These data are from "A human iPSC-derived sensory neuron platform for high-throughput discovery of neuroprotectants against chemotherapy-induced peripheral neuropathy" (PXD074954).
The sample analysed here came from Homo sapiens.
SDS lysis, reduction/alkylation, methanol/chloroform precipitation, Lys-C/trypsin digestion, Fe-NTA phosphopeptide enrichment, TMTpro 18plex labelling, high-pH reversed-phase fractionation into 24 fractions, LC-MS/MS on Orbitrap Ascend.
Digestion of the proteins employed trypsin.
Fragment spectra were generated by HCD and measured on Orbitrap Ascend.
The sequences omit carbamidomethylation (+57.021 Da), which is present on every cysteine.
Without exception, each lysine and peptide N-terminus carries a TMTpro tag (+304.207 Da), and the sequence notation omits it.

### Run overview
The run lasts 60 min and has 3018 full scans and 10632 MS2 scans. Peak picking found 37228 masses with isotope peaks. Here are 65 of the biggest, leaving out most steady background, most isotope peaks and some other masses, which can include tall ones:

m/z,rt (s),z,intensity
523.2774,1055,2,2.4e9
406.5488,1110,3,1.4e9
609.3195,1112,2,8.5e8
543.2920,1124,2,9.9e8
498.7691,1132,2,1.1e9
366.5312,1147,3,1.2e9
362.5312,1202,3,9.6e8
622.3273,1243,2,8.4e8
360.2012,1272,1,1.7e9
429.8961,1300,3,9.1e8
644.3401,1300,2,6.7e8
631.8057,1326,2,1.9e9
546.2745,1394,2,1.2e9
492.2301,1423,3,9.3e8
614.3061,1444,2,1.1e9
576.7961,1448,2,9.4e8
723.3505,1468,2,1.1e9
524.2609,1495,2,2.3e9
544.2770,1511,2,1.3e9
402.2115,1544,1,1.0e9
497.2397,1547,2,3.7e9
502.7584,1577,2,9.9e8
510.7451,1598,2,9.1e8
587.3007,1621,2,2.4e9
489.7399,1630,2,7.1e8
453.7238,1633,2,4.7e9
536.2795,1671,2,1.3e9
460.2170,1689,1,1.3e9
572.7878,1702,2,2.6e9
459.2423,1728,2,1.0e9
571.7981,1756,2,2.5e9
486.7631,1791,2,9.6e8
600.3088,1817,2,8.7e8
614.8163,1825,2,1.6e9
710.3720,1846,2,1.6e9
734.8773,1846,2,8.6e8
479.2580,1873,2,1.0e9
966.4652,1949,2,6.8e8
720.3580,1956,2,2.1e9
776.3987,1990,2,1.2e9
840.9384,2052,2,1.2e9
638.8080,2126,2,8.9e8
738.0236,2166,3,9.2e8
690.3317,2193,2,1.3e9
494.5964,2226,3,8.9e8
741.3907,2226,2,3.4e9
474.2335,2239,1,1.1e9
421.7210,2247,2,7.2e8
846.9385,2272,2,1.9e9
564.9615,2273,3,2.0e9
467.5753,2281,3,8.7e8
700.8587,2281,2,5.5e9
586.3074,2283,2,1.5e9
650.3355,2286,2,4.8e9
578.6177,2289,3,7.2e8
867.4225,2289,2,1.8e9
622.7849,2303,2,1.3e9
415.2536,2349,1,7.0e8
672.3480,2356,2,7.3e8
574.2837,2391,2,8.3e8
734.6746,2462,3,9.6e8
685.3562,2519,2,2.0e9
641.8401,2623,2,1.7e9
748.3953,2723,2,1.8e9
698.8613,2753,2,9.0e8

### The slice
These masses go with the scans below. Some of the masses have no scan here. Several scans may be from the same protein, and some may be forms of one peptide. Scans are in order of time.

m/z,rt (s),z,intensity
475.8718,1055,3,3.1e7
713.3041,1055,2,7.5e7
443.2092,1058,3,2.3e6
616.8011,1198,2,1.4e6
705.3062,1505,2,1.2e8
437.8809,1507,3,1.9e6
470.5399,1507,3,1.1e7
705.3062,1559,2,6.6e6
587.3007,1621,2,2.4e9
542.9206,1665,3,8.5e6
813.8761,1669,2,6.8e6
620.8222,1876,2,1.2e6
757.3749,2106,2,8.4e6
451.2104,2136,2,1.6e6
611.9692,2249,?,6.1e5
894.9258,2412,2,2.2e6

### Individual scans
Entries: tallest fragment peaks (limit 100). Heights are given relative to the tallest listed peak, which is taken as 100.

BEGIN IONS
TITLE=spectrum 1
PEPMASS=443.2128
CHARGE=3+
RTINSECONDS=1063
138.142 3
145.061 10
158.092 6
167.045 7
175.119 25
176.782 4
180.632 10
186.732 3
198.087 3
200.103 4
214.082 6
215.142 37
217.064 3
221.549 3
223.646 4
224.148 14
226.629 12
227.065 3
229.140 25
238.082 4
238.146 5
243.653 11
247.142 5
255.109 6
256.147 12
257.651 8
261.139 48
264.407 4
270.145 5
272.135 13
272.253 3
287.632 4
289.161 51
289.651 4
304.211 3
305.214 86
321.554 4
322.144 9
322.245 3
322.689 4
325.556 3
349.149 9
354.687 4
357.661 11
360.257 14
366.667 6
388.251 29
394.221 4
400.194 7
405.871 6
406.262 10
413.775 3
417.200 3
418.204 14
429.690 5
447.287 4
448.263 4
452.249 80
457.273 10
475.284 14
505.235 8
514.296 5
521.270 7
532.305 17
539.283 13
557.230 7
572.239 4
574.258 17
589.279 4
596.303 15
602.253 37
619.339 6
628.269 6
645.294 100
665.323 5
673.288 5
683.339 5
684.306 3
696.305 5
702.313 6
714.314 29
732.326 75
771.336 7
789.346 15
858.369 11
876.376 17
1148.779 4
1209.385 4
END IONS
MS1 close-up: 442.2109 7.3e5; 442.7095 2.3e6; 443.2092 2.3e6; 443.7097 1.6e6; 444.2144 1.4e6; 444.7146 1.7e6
Marked peaks: y1+ 175.119, y2+ 289.161, y3+ 418.204, y4+ 505.235, y5+ 574.258, y5++ 287.632, y6+ 645.294, y7+ 732.326, y7++ 366.667, y8+ 789.346, y9+ 876.376, b1+ 452.249, b2+ 539.283, b3+ 596.303, b4+ 683.339, y1-NH3+ 158.092, y2-NH3+ 272.135, y3-H2O+ 400.194, y5-NH3+ 557.230, y6-NH3+ 628.269, y7-H2O+ 714.314, y7-H2O++ 357.661, y8-H2O+ 771.336, y9-H2O+ 858.369, y9-H2O++ 429.690, b2-CH4SO+ 475.284, b2-H2O+ 521.270, b3-CH4SO+ 532.305, b4-CH4SO+ 619.339, b4-H2O+ 665.323, int(SG) 145.061, cleaved tag 305.214
Sequence: M[Oxidation]SGSAS[Dehydrated]SENR
Probability correct: 0.85
Alternatives: none found

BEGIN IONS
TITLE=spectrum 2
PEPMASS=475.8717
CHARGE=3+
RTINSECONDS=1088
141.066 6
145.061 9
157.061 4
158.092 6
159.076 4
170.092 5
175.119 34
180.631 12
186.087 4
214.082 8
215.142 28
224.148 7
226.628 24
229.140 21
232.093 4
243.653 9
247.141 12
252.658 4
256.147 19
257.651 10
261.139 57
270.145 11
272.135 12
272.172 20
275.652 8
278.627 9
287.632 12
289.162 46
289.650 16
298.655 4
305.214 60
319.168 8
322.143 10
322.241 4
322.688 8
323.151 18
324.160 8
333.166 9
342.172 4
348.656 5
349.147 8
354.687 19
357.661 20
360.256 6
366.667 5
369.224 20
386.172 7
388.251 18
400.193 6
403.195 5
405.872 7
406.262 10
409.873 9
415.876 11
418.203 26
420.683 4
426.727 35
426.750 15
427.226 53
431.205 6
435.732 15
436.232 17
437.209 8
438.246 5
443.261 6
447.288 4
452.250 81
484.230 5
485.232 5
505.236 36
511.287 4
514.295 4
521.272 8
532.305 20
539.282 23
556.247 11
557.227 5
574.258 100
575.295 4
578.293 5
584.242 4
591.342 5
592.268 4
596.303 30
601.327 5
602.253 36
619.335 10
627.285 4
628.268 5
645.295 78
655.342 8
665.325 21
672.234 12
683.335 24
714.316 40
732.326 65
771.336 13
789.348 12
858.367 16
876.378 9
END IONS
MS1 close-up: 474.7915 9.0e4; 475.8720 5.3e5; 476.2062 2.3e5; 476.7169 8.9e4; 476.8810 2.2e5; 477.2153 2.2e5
Relative to scan 1, this peptide measures about 97.98 Da heavier. Recurring here: that scan's b1+, b2+, b3+, b4+, y1+, y2+, y3+ and y4+. Shifted by that mass: scan 1's y5+ to 672.234.
Marked peaks: y1+ 175.119, y2+ 289.162, y3+ 418.203, y4+ 505.236, y5+ 672.234, b1+ 452.250, b2+ 539.282, b3+ 596.303, b4+ 683.335, y1-NH3+ 158.092, y2-NH3+ 272.135, y3-H2O+ 400.193, y5-H3PO4+ 574.258, y5-H3PO4++ 287.632, y6-H3PO4+ 645.295, y6-H3PO4++ 323.151, y7-H3PO4+ 732.326, y7-H3PO4++ 366.667, y8-H3PO4+ 789.348, y9-H3PO4+ 876.378, b2-H2O+ 521.272, b3-CH4SO+ 532.305, b3-H2O+ 578.293, b4-CH4SO+ 619.335, b4-H2O+ 665.325, a2+ 511.287, a4+ 655.342, int(SA-H2O) 141.066, int(SG) 145.061, int(SA) 159.076, int(SGS-H2O) 214.082, int(SGS) 232.093, cleaved tag 305.214
Sequence: M[Oxidation]SGSAS[Phospho]SENR
Probability correct: 0.95
Alternatives: none found

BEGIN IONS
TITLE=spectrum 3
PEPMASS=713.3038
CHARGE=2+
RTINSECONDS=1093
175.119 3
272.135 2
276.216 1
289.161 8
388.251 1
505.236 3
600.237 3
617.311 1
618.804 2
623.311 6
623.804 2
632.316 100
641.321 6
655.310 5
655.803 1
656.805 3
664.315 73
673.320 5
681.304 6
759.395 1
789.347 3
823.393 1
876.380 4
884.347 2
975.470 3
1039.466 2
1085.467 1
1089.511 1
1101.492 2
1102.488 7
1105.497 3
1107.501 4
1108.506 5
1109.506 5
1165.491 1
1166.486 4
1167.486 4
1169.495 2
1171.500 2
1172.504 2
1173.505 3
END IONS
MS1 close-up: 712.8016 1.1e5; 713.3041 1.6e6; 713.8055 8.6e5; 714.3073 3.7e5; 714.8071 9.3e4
Marked peaks: y1+ 175.119, y2+ 289.161, y4+ 505.236, y2-NH3+ 272.135, y8-H3PO4+ 789.347, y9-H3PO4+ 876.380, b6-H3PO4+ 823.393, b8-H3PO4+ 1039.466, precursor-H3PO4++ 664.315, precursor-CH4SO++ 681.304
Sequence: M[Oxidation]SGSAS[Phospho]SENR
Probability correct: 0.50
Alternatives: M[Oxidation]SGS[Phospho]ASSENR, 0.35; M[Oxidation]S[Phospho]GSASSENR, 0.15

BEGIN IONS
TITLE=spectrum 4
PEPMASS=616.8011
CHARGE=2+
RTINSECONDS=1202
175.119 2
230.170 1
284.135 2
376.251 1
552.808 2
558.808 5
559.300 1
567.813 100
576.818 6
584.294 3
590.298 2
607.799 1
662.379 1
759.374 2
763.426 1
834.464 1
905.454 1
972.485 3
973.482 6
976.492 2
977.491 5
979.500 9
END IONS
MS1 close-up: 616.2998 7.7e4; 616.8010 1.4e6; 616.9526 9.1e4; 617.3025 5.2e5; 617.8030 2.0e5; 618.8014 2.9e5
Marked peaks: y1+ 175.119, b1+ 376.251, b4+ 662.379, b5+ 763.426, b6+ 834.464, y8-H3PO4+ 759.374, precursor-H3PO4++ 567.813, precursor-H2O++ 607.799
Sequence: AASQTAGS[Phospho]R
Probability correct: 0.99
Alternatives: none found

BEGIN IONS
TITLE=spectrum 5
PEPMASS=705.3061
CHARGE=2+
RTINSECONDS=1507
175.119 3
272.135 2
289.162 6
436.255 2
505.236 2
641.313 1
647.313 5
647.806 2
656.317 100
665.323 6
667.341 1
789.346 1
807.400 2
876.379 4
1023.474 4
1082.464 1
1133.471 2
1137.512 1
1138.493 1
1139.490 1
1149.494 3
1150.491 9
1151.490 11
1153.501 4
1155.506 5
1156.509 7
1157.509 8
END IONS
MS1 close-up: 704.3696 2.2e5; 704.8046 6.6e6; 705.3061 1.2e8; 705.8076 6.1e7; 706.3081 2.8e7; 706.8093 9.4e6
Compared with scan 2, this peptide measures about 16.00 Da lighter. The peaks in common include scan 2's y1+, y2+ and y4+. Shifted by that mass: scan 2's b1+ to 436.255, b4+ to 667.341.
Marked peaks: y1+ 175.119, y2+ 289.162, y4+ 505.236, b1+ 436.255, b4+ 667.341, y2-NH3+ 272.135, y8-H3PO4+ 789.346, y9-H3PO4+ 876.379, b6-H3PO4+ 807.400, b8-H3PO4+ 1023.474, b9-H3PO4+ 1137.512, precursor-H3PO4++ 656.317
Sequence: MSGSAS[Phospho]SENR
Probability correct: 0.95
Alternatives: none found

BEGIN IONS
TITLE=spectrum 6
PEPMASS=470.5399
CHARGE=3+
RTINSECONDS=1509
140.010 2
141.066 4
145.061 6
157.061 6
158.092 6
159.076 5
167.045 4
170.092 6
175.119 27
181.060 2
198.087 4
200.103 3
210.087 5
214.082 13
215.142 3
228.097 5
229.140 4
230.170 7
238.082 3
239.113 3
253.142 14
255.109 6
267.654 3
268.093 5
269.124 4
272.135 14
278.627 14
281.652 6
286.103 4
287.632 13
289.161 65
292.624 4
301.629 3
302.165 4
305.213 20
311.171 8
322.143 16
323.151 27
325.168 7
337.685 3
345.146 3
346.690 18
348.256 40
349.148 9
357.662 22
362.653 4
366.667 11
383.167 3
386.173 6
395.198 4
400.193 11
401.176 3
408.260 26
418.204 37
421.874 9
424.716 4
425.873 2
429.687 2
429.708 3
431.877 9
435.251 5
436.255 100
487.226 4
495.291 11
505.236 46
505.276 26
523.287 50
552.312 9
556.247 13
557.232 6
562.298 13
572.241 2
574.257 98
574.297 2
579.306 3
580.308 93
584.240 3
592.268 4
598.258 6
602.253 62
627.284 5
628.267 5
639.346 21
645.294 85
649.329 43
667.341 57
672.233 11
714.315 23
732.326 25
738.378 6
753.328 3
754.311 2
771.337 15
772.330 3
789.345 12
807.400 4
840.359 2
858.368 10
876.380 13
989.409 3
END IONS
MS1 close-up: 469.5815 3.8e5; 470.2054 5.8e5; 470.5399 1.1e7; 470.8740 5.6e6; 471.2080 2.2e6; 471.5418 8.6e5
The same neutral mass as scan 5, in a different charge state and at about the same time. Recurring here: that scan's b1+, b4+, y1+, y2+ and y4+.
Marked peaks: y1+ 175.119, y2+ 289.161, y3+ 418.204, y4+ 505.236, y5+ 672.233, b1+ 436.255, b2+ 523.287, b3+ 580.308, b4+ 667.341, b5+ 738.378, y1-NH3+ 158.092, y2-NH3+ 272.135, y3-H2O+ 400.193, y3-NH3+ 401.176, y4-H2O+ 487.226, y5-H3PO4+ 574.257, y5-H3PO4++ 287.632, y6-H3PO4+ 645.294, y6-H3PO4++ 323.151, y7-H3PO4+ 732.326, y7-H3PO4++ 366.667, y8-H3PO4+ 789.345, y9-H3PO4+ 876.380, b2-H2O+ 505.276, b3-H2O+ 562.298, b4-H2O+ 649.329, b6-H3PO4+ 807.400, a1+ 408.260, a2+ 495.291, a3+ 552.312, a4+ 639.346, int(SA-H2O) 141.066, int(SG) 145.061, int(SA) 159.076, cleaved tag 305.213
Sequence: MSGSAS[Phospho]SENR
Probability correct: 0.95
Alternatives: none found

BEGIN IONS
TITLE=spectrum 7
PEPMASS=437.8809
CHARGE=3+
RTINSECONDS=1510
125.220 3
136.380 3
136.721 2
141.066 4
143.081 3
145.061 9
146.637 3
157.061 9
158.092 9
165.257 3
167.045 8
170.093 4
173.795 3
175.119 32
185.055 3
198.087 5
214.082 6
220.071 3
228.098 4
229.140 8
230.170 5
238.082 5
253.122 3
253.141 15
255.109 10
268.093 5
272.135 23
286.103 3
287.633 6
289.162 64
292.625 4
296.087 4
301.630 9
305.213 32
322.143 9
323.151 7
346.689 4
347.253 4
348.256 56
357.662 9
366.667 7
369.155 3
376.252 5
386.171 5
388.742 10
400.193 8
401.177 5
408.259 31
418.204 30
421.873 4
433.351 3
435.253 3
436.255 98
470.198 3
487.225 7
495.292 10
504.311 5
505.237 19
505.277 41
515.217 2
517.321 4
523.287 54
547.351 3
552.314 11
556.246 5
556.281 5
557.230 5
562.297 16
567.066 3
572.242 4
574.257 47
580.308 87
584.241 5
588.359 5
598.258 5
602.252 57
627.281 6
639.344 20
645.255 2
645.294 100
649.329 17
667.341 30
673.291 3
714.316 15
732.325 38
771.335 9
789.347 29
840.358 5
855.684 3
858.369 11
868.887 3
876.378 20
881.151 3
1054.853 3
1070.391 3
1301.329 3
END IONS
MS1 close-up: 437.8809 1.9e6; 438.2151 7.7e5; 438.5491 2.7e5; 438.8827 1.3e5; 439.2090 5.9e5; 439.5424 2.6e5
Relative to scan 1, this peptide measures about 16.00 Da lighter. Shared peaks include that scan's y4+, y5+, y5++, y6+, y7+, y7++, y8+ and y9+. Moved by the same mass: scan 1's b1+ to 436.255, b2+ to 523.287, b3+ to 580.308, b4+ to 667.341.
Marked peaks: y1+ 175.119, y2+ 289.162, y3+ 418.204, y4+ 505.237, y4++ 253.122, y5+ 574.257, y5++ 287.633, y6+ 645.294, y6++ 323.151, y7+ 732.325, y7++ 366.667, y8+ 789.347, y9+ 876.378, b1+ 436.255, b2+ 523.287, b3+ 580.308, b4+ 667.341, y1-NH3+ 158.092, y2-NH3+ 272.135, y3-H2O+ 400.193, y3-NH3+ 401.177, y4-H2O+ 487.225, y5-H2O+ 556.246, y5-NH3+ 557.230, y6-H2O+ 627.281, y7-H2O+ 714.316, y7-H2O++ 357.662, y8-H2O+ 771.335, y8-H2O++ 386.171, y9-H2O+ 858.369, b2-H2O+ 505.277, b3-H2O+ 562.297, b4-H2O+ 649.329, a1+ 408.259, a2+ 495.292, a3+ 552.314, a4+ 639.344, int(AS[Dehydrated]) 141.066, int(SG) 145.061, int(S[Dehydrated]S) 157.061, int(SAS[Dehydrated]) 228.098, int(S[Dehydrated]SE-H2O) 268.093, int(S[Dehydrated]SE) 286.103, cleaved tag 305.213
Sequence: MSGSAS[Dehydrated]SENR
Probability correct: 0.75
Alternatives: MSGSASS[Dehydrated]ENR, 0.10

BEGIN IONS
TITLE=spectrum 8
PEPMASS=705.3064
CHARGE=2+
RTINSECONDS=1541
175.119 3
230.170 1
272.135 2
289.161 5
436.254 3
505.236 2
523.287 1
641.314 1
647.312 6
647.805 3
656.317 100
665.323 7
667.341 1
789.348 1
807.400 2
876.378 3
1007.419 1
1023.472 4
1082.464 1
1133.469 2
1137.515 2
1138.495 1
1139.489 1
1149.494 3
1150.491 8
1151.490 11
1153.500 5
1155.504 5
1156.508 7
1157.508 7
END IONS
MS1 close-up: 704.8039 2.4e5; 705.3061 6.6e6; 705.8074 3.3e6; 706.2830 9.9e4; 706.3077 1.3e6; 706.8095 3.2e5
The same neutral mass as scan 6, at another charge. Shared peaks include that scan's b1+, b2+, b4+, y1+, y2+ and y4+.
Marked peaks: y1+ 175.119, y2+ 289.161, y4+ 505.236, b1+ 436.254, b2+ 523.287, b4+ 667.341, y2-NH3+ 272.135, y8-H3PO4+ 789.348, y9-H3PO4+ 876.378, b6-H3PO4+ 807.400, b8-H3PO4+ 1023.472, b9-H3PO4+ 1137.515, precursor-H3PO4++ 656.317
Sequence: MSGSAS[Phospho]SENR
Probability correct: 0.95
Alternatives: none found

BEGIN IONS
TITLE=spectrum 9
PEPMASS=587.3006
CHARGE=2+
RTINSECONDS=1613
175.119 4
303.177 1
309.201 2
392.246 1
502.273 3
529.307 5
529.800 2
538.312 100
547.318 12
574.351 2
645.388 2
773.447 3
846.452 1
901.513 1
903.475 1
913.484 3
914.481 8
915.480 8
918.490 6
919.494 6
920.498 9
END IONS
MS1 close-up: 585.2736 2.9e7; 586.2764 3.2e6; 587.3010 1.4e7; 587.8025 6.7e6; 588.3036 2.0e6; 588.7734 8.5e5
Marked peaks: y1+ 175.119, y2+ 303.177, y4+ 502.273, b1+ 392.246, b3-H3PO4+ 574.351, b4-H3PO4+ 645.388, b5-H3PO4+ 773.447, b6-H3PO4+ 901.513, precursor-H3PO4++ 538.312
Sequence: SIS[Phospho]AQQR
Probability correct: 0.95
Alternatives: none found

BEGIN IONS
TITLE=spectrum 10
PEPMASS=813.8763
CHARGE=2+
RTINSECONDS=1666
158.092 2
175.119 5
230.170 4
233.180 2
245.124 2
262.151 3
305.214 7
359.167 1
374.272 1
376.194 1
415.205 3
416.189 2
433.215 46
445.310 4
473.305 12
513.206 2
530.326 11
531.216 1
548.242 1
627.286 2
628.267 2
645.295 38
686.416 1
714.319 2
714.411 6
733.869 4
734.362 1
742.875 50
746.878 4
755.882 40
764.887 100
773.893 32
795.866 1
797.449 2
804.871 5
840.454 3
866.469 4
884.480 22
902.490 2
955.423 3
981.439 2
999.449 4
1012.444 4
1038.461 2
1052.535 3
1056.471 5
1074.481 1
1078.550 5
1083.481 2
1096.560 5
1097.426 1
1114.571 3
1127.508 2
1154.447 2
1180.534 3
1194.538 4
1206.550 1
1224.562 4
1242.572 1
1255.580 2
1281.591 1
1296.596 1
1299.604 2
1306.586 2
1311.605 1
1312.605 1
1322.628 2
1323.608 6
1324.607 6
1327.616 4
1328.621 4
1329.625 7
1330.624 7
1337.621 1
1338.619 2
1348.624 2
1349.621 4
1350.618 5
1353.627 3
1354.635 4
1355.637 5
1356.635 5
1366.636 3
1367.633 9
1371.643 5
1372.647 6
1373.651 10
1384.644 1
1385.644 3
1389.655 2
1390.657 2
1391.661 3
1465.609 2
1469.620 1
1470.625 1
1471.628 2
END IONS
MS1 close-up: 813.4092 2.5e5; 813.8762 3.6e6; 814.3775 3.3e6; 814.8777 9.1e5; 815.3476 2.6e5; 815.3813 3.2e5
Marked peaks: y1+ 175.119, y2+ 262.151, y3+ 376.194, y4+ 433.215, y5+ 548.242, y6+ 645.295, y10+ 1097.426, y11+ 1154.447, b2+ 473.305, b3+ 530.326, b5+ 714.411, b9+ 1194.538, y1-NH3+ 158.092, y2-NH3+ 245.124, y3-NH3+ 359.167, y4-H2O+ 415.205, y4-NH3+ 416.189, y5-NH3+ 531.216, y6-H2O+ 627.286, y6-NH3+ 628.267, y7-H3PO4+ 714.319, y10-H3PO4+ 999.449, y11-H3PO4+ 1056.471, y12-H3PO4+ 1127.508, b6-H2O+ 797.449, b7-H3PO4+ 884.480, b9-H3PO4+ 1096.560, a1+ 374.272, a2+ 445.310, a5+ 686.416, precursor-H3PO4++ 764.887, precursor-H2O++ 804.871, cleaved tag 305.214
Sequence: PAGPSTS[Phospho]PDGNSR
Probability correct: 0.95
Alternatives: none found

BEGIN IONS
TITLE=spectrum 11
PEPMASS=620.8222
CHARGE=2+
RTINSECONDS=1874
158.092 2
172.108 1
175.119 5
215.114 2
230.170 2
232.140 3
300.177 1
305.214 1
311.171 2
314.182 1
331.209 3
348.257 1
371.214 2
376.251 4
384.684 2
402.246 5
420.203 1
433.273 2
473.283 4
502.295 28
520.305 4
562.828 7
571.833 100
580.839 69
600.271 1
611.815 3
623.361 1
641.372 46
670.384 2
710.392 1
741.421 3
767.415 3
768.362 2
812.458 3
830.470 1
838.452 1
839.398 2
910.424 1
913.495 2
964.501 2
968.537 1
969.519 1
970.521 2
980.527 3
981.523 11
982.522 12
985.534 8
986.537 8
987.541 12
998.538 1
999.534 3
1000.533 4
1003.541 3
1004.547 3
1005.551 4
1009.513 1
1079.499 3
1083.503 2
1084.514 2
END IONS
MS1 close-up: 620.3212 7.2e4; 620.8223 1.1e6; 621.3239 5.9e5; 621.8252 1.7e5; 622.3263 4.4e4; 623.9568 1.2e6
Marked peaks: y1+ 175.119, y2+ 232.140, y3+ 331.209, y4+ 402.246, y5+ 473.283, y7+ 641.372, b1+ 376.251, b2+ 433.273, b3+ 600.271, b5+ 768.362, b6+ 839.398, b8+ 1009.513, y1-NH3+ 158.092, y2-NH3+ 215.114, y3-NH3+ 314.182, y8-H3PO4+ 710.392, y9-H3PO4+ 767.415, b3-H3PO4+ 502.295, b5-H3PO4+ 670.384, b6-H3PO4+ 741.421, b7-H3PO4+ 812.458, a1+ 348.257, precursor-H3PO4++ 571.833, precursor-H2O++ 611.815, int(PAAA) 311.171, cleaved tag 305.214
Sequence: AGS[Phospho]PAAAVGR
Probability correct: 0.99
Alternatives: none found

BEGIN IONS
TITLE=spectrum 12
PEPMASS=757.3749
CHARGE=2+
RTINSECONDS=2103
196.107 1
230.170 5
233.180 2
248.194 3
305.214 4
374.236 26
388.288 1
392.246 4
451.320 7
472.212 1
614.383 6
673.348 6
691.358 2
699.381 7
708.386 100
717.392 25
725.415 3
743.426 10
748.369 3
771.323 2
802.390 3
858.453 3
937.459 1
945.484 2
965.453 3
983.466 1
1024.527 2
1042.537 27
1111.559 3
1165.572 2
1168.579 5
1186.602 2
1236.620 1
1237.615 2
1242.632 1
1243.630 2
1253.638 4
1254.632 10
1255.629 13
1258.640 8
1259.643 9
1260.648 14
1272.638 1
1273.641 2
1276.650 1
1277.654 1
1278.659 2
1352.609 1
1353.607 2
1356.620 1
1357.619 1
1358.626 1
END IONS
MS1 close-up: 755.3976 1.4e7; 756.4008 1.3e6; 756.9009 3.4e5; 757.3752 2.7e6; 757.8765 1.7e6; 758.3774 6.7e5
Marked peaks: y1+ 451.320, y2+ 614.383, y3+ 743.426, y4+ 858.453, y5+ 945.484, y6+ 1042.537, b1+ 472.212, b4+ 771.323, y3-H2O+ 725.415, y6-H2O+ 1024.527, b4-H3PO4+ 673.348, b5-H3PO4+ 802.390, b6-H3PO4+ 965.453, precursor-H3PO4++ 708.386, precursor-H2O++ 748.369, cleaved tag 305.214
Sequence: S[Phospho]PSDEYK
Probability correct: 0.99
Alternatives: none found

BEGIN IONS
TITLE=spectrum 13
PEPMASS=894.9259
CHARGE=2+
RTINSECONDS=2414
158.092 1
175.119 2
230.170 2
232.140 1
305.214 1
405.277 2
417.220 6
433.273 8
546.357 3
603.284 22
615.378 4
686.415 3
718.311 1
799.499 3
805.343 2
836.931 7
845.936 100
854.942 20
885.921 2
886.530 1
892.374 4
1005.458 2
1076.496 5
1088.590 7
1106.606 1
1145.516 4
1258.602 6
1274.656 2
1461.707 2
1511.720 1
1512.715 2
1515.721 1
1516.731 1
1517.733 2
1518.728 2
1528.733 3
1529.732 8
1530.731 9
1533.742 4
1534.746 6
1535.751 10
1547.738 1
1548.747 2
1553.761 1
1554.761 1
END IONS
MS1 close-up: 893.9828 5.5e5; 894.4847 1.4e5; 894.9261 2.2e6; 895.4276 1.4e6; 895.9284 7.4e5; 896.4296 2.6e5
Marked peaks: y1+ 175.119, y2+ 232.140, y4+ 417.220, y6+ 603.284, y7+ 718.311, y8+ 805.343, y9+ 892.374, y10+ 1005.458, y11+ 1076.496, b1+ 433.273, b2+ 546.357, y1-NH3+ 158.092, y12-H3PO4+ 1145.516, y13-H3PO4+ 1258.602, b3-H3PO4+ 615.378, b4-H3PO4+ 686.415, b5-H3PO4+ 799.499, b6-H3PO4+ 886.530, b8-H3PO4+ 1088.590, b10-H3PO4+ 1274.656, a1+ 405.277, precursor-H3PO4++ 845.936, precursor-H2O++ 885.921, cleaved tag 305.214
Sequence: QLS[Phospho]ALSSDGEGQGR
Probability correct: 0.99
Alternatives: none found

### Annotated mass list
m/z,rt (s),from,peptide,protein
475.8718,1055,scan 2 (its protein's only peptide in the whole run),M[Oxidation]SGSAS[Phospho]SENR,TGOLN2 (rests on one peptide)
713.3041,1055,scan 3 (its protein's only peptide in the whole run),M[Oxidation]SGSAS[Phospho]SENR (site uncertain),TGOLN2 (rests on one peptide)
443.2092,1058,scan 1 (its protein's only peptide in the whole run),M[Oxidation]SGSAS[Dehydrated]SENR,TGOLN2 (rests on one peptide)
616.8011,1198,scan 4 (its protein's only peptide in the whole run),AASQTAGS[Phospho]R,PRAG1 (rests on one peptide)
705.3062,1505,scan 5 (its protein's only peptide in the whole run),MSGSAS[Phospho]SENR,TGOLN2 (rests on one peptide)
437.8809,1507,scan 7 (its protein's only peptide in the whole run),MSGSAS[Dehydrated]SENR (site uncertain),TGOLN2 (rests on one peptide)
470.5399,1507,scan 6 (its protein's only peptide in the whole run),MSGSAS[Phospho]SENR,TGOLN2 (rests on one peptide)
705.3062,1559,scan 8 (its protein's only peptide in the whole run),MSGSAS[Phospho]SENR,TGOLN2 (rests on one peptide)
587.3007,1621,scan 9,SIS[Phospho]AQQR,ARHGEF40
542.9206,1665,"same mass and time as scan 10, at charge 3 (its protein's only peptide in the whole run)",PAGPSTS[Phospho]PDGNSR,PRAG1 (rests on one peptide)
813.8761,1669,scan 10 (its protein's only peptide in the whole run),PAGPSTS[Phospho]PDGNSR,PRAG1 (rests on one peptide)
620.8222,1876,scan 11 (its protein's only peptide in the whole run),AGS[Phospho]PAAAVGR,MEPCE (rests on one peptide)
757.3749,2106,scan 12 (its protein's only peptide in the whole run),S[Phospho]PSDEYK,MRTO4 (rests on one peptide)
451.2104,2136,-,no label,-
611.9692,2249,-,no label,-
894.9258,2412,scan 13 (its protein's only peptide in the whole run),QLS[Phospho]ALSSDGEGQGR,ABCC3 (rests on one peptide)

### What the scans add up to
- Scans 4 and 10: 2 peptides of Inactive tyrosine-protein kinase PRAG1 (PRAG1, Q86YV5). These scans cover residues 142-154 and 268-276 of its 1406 residues.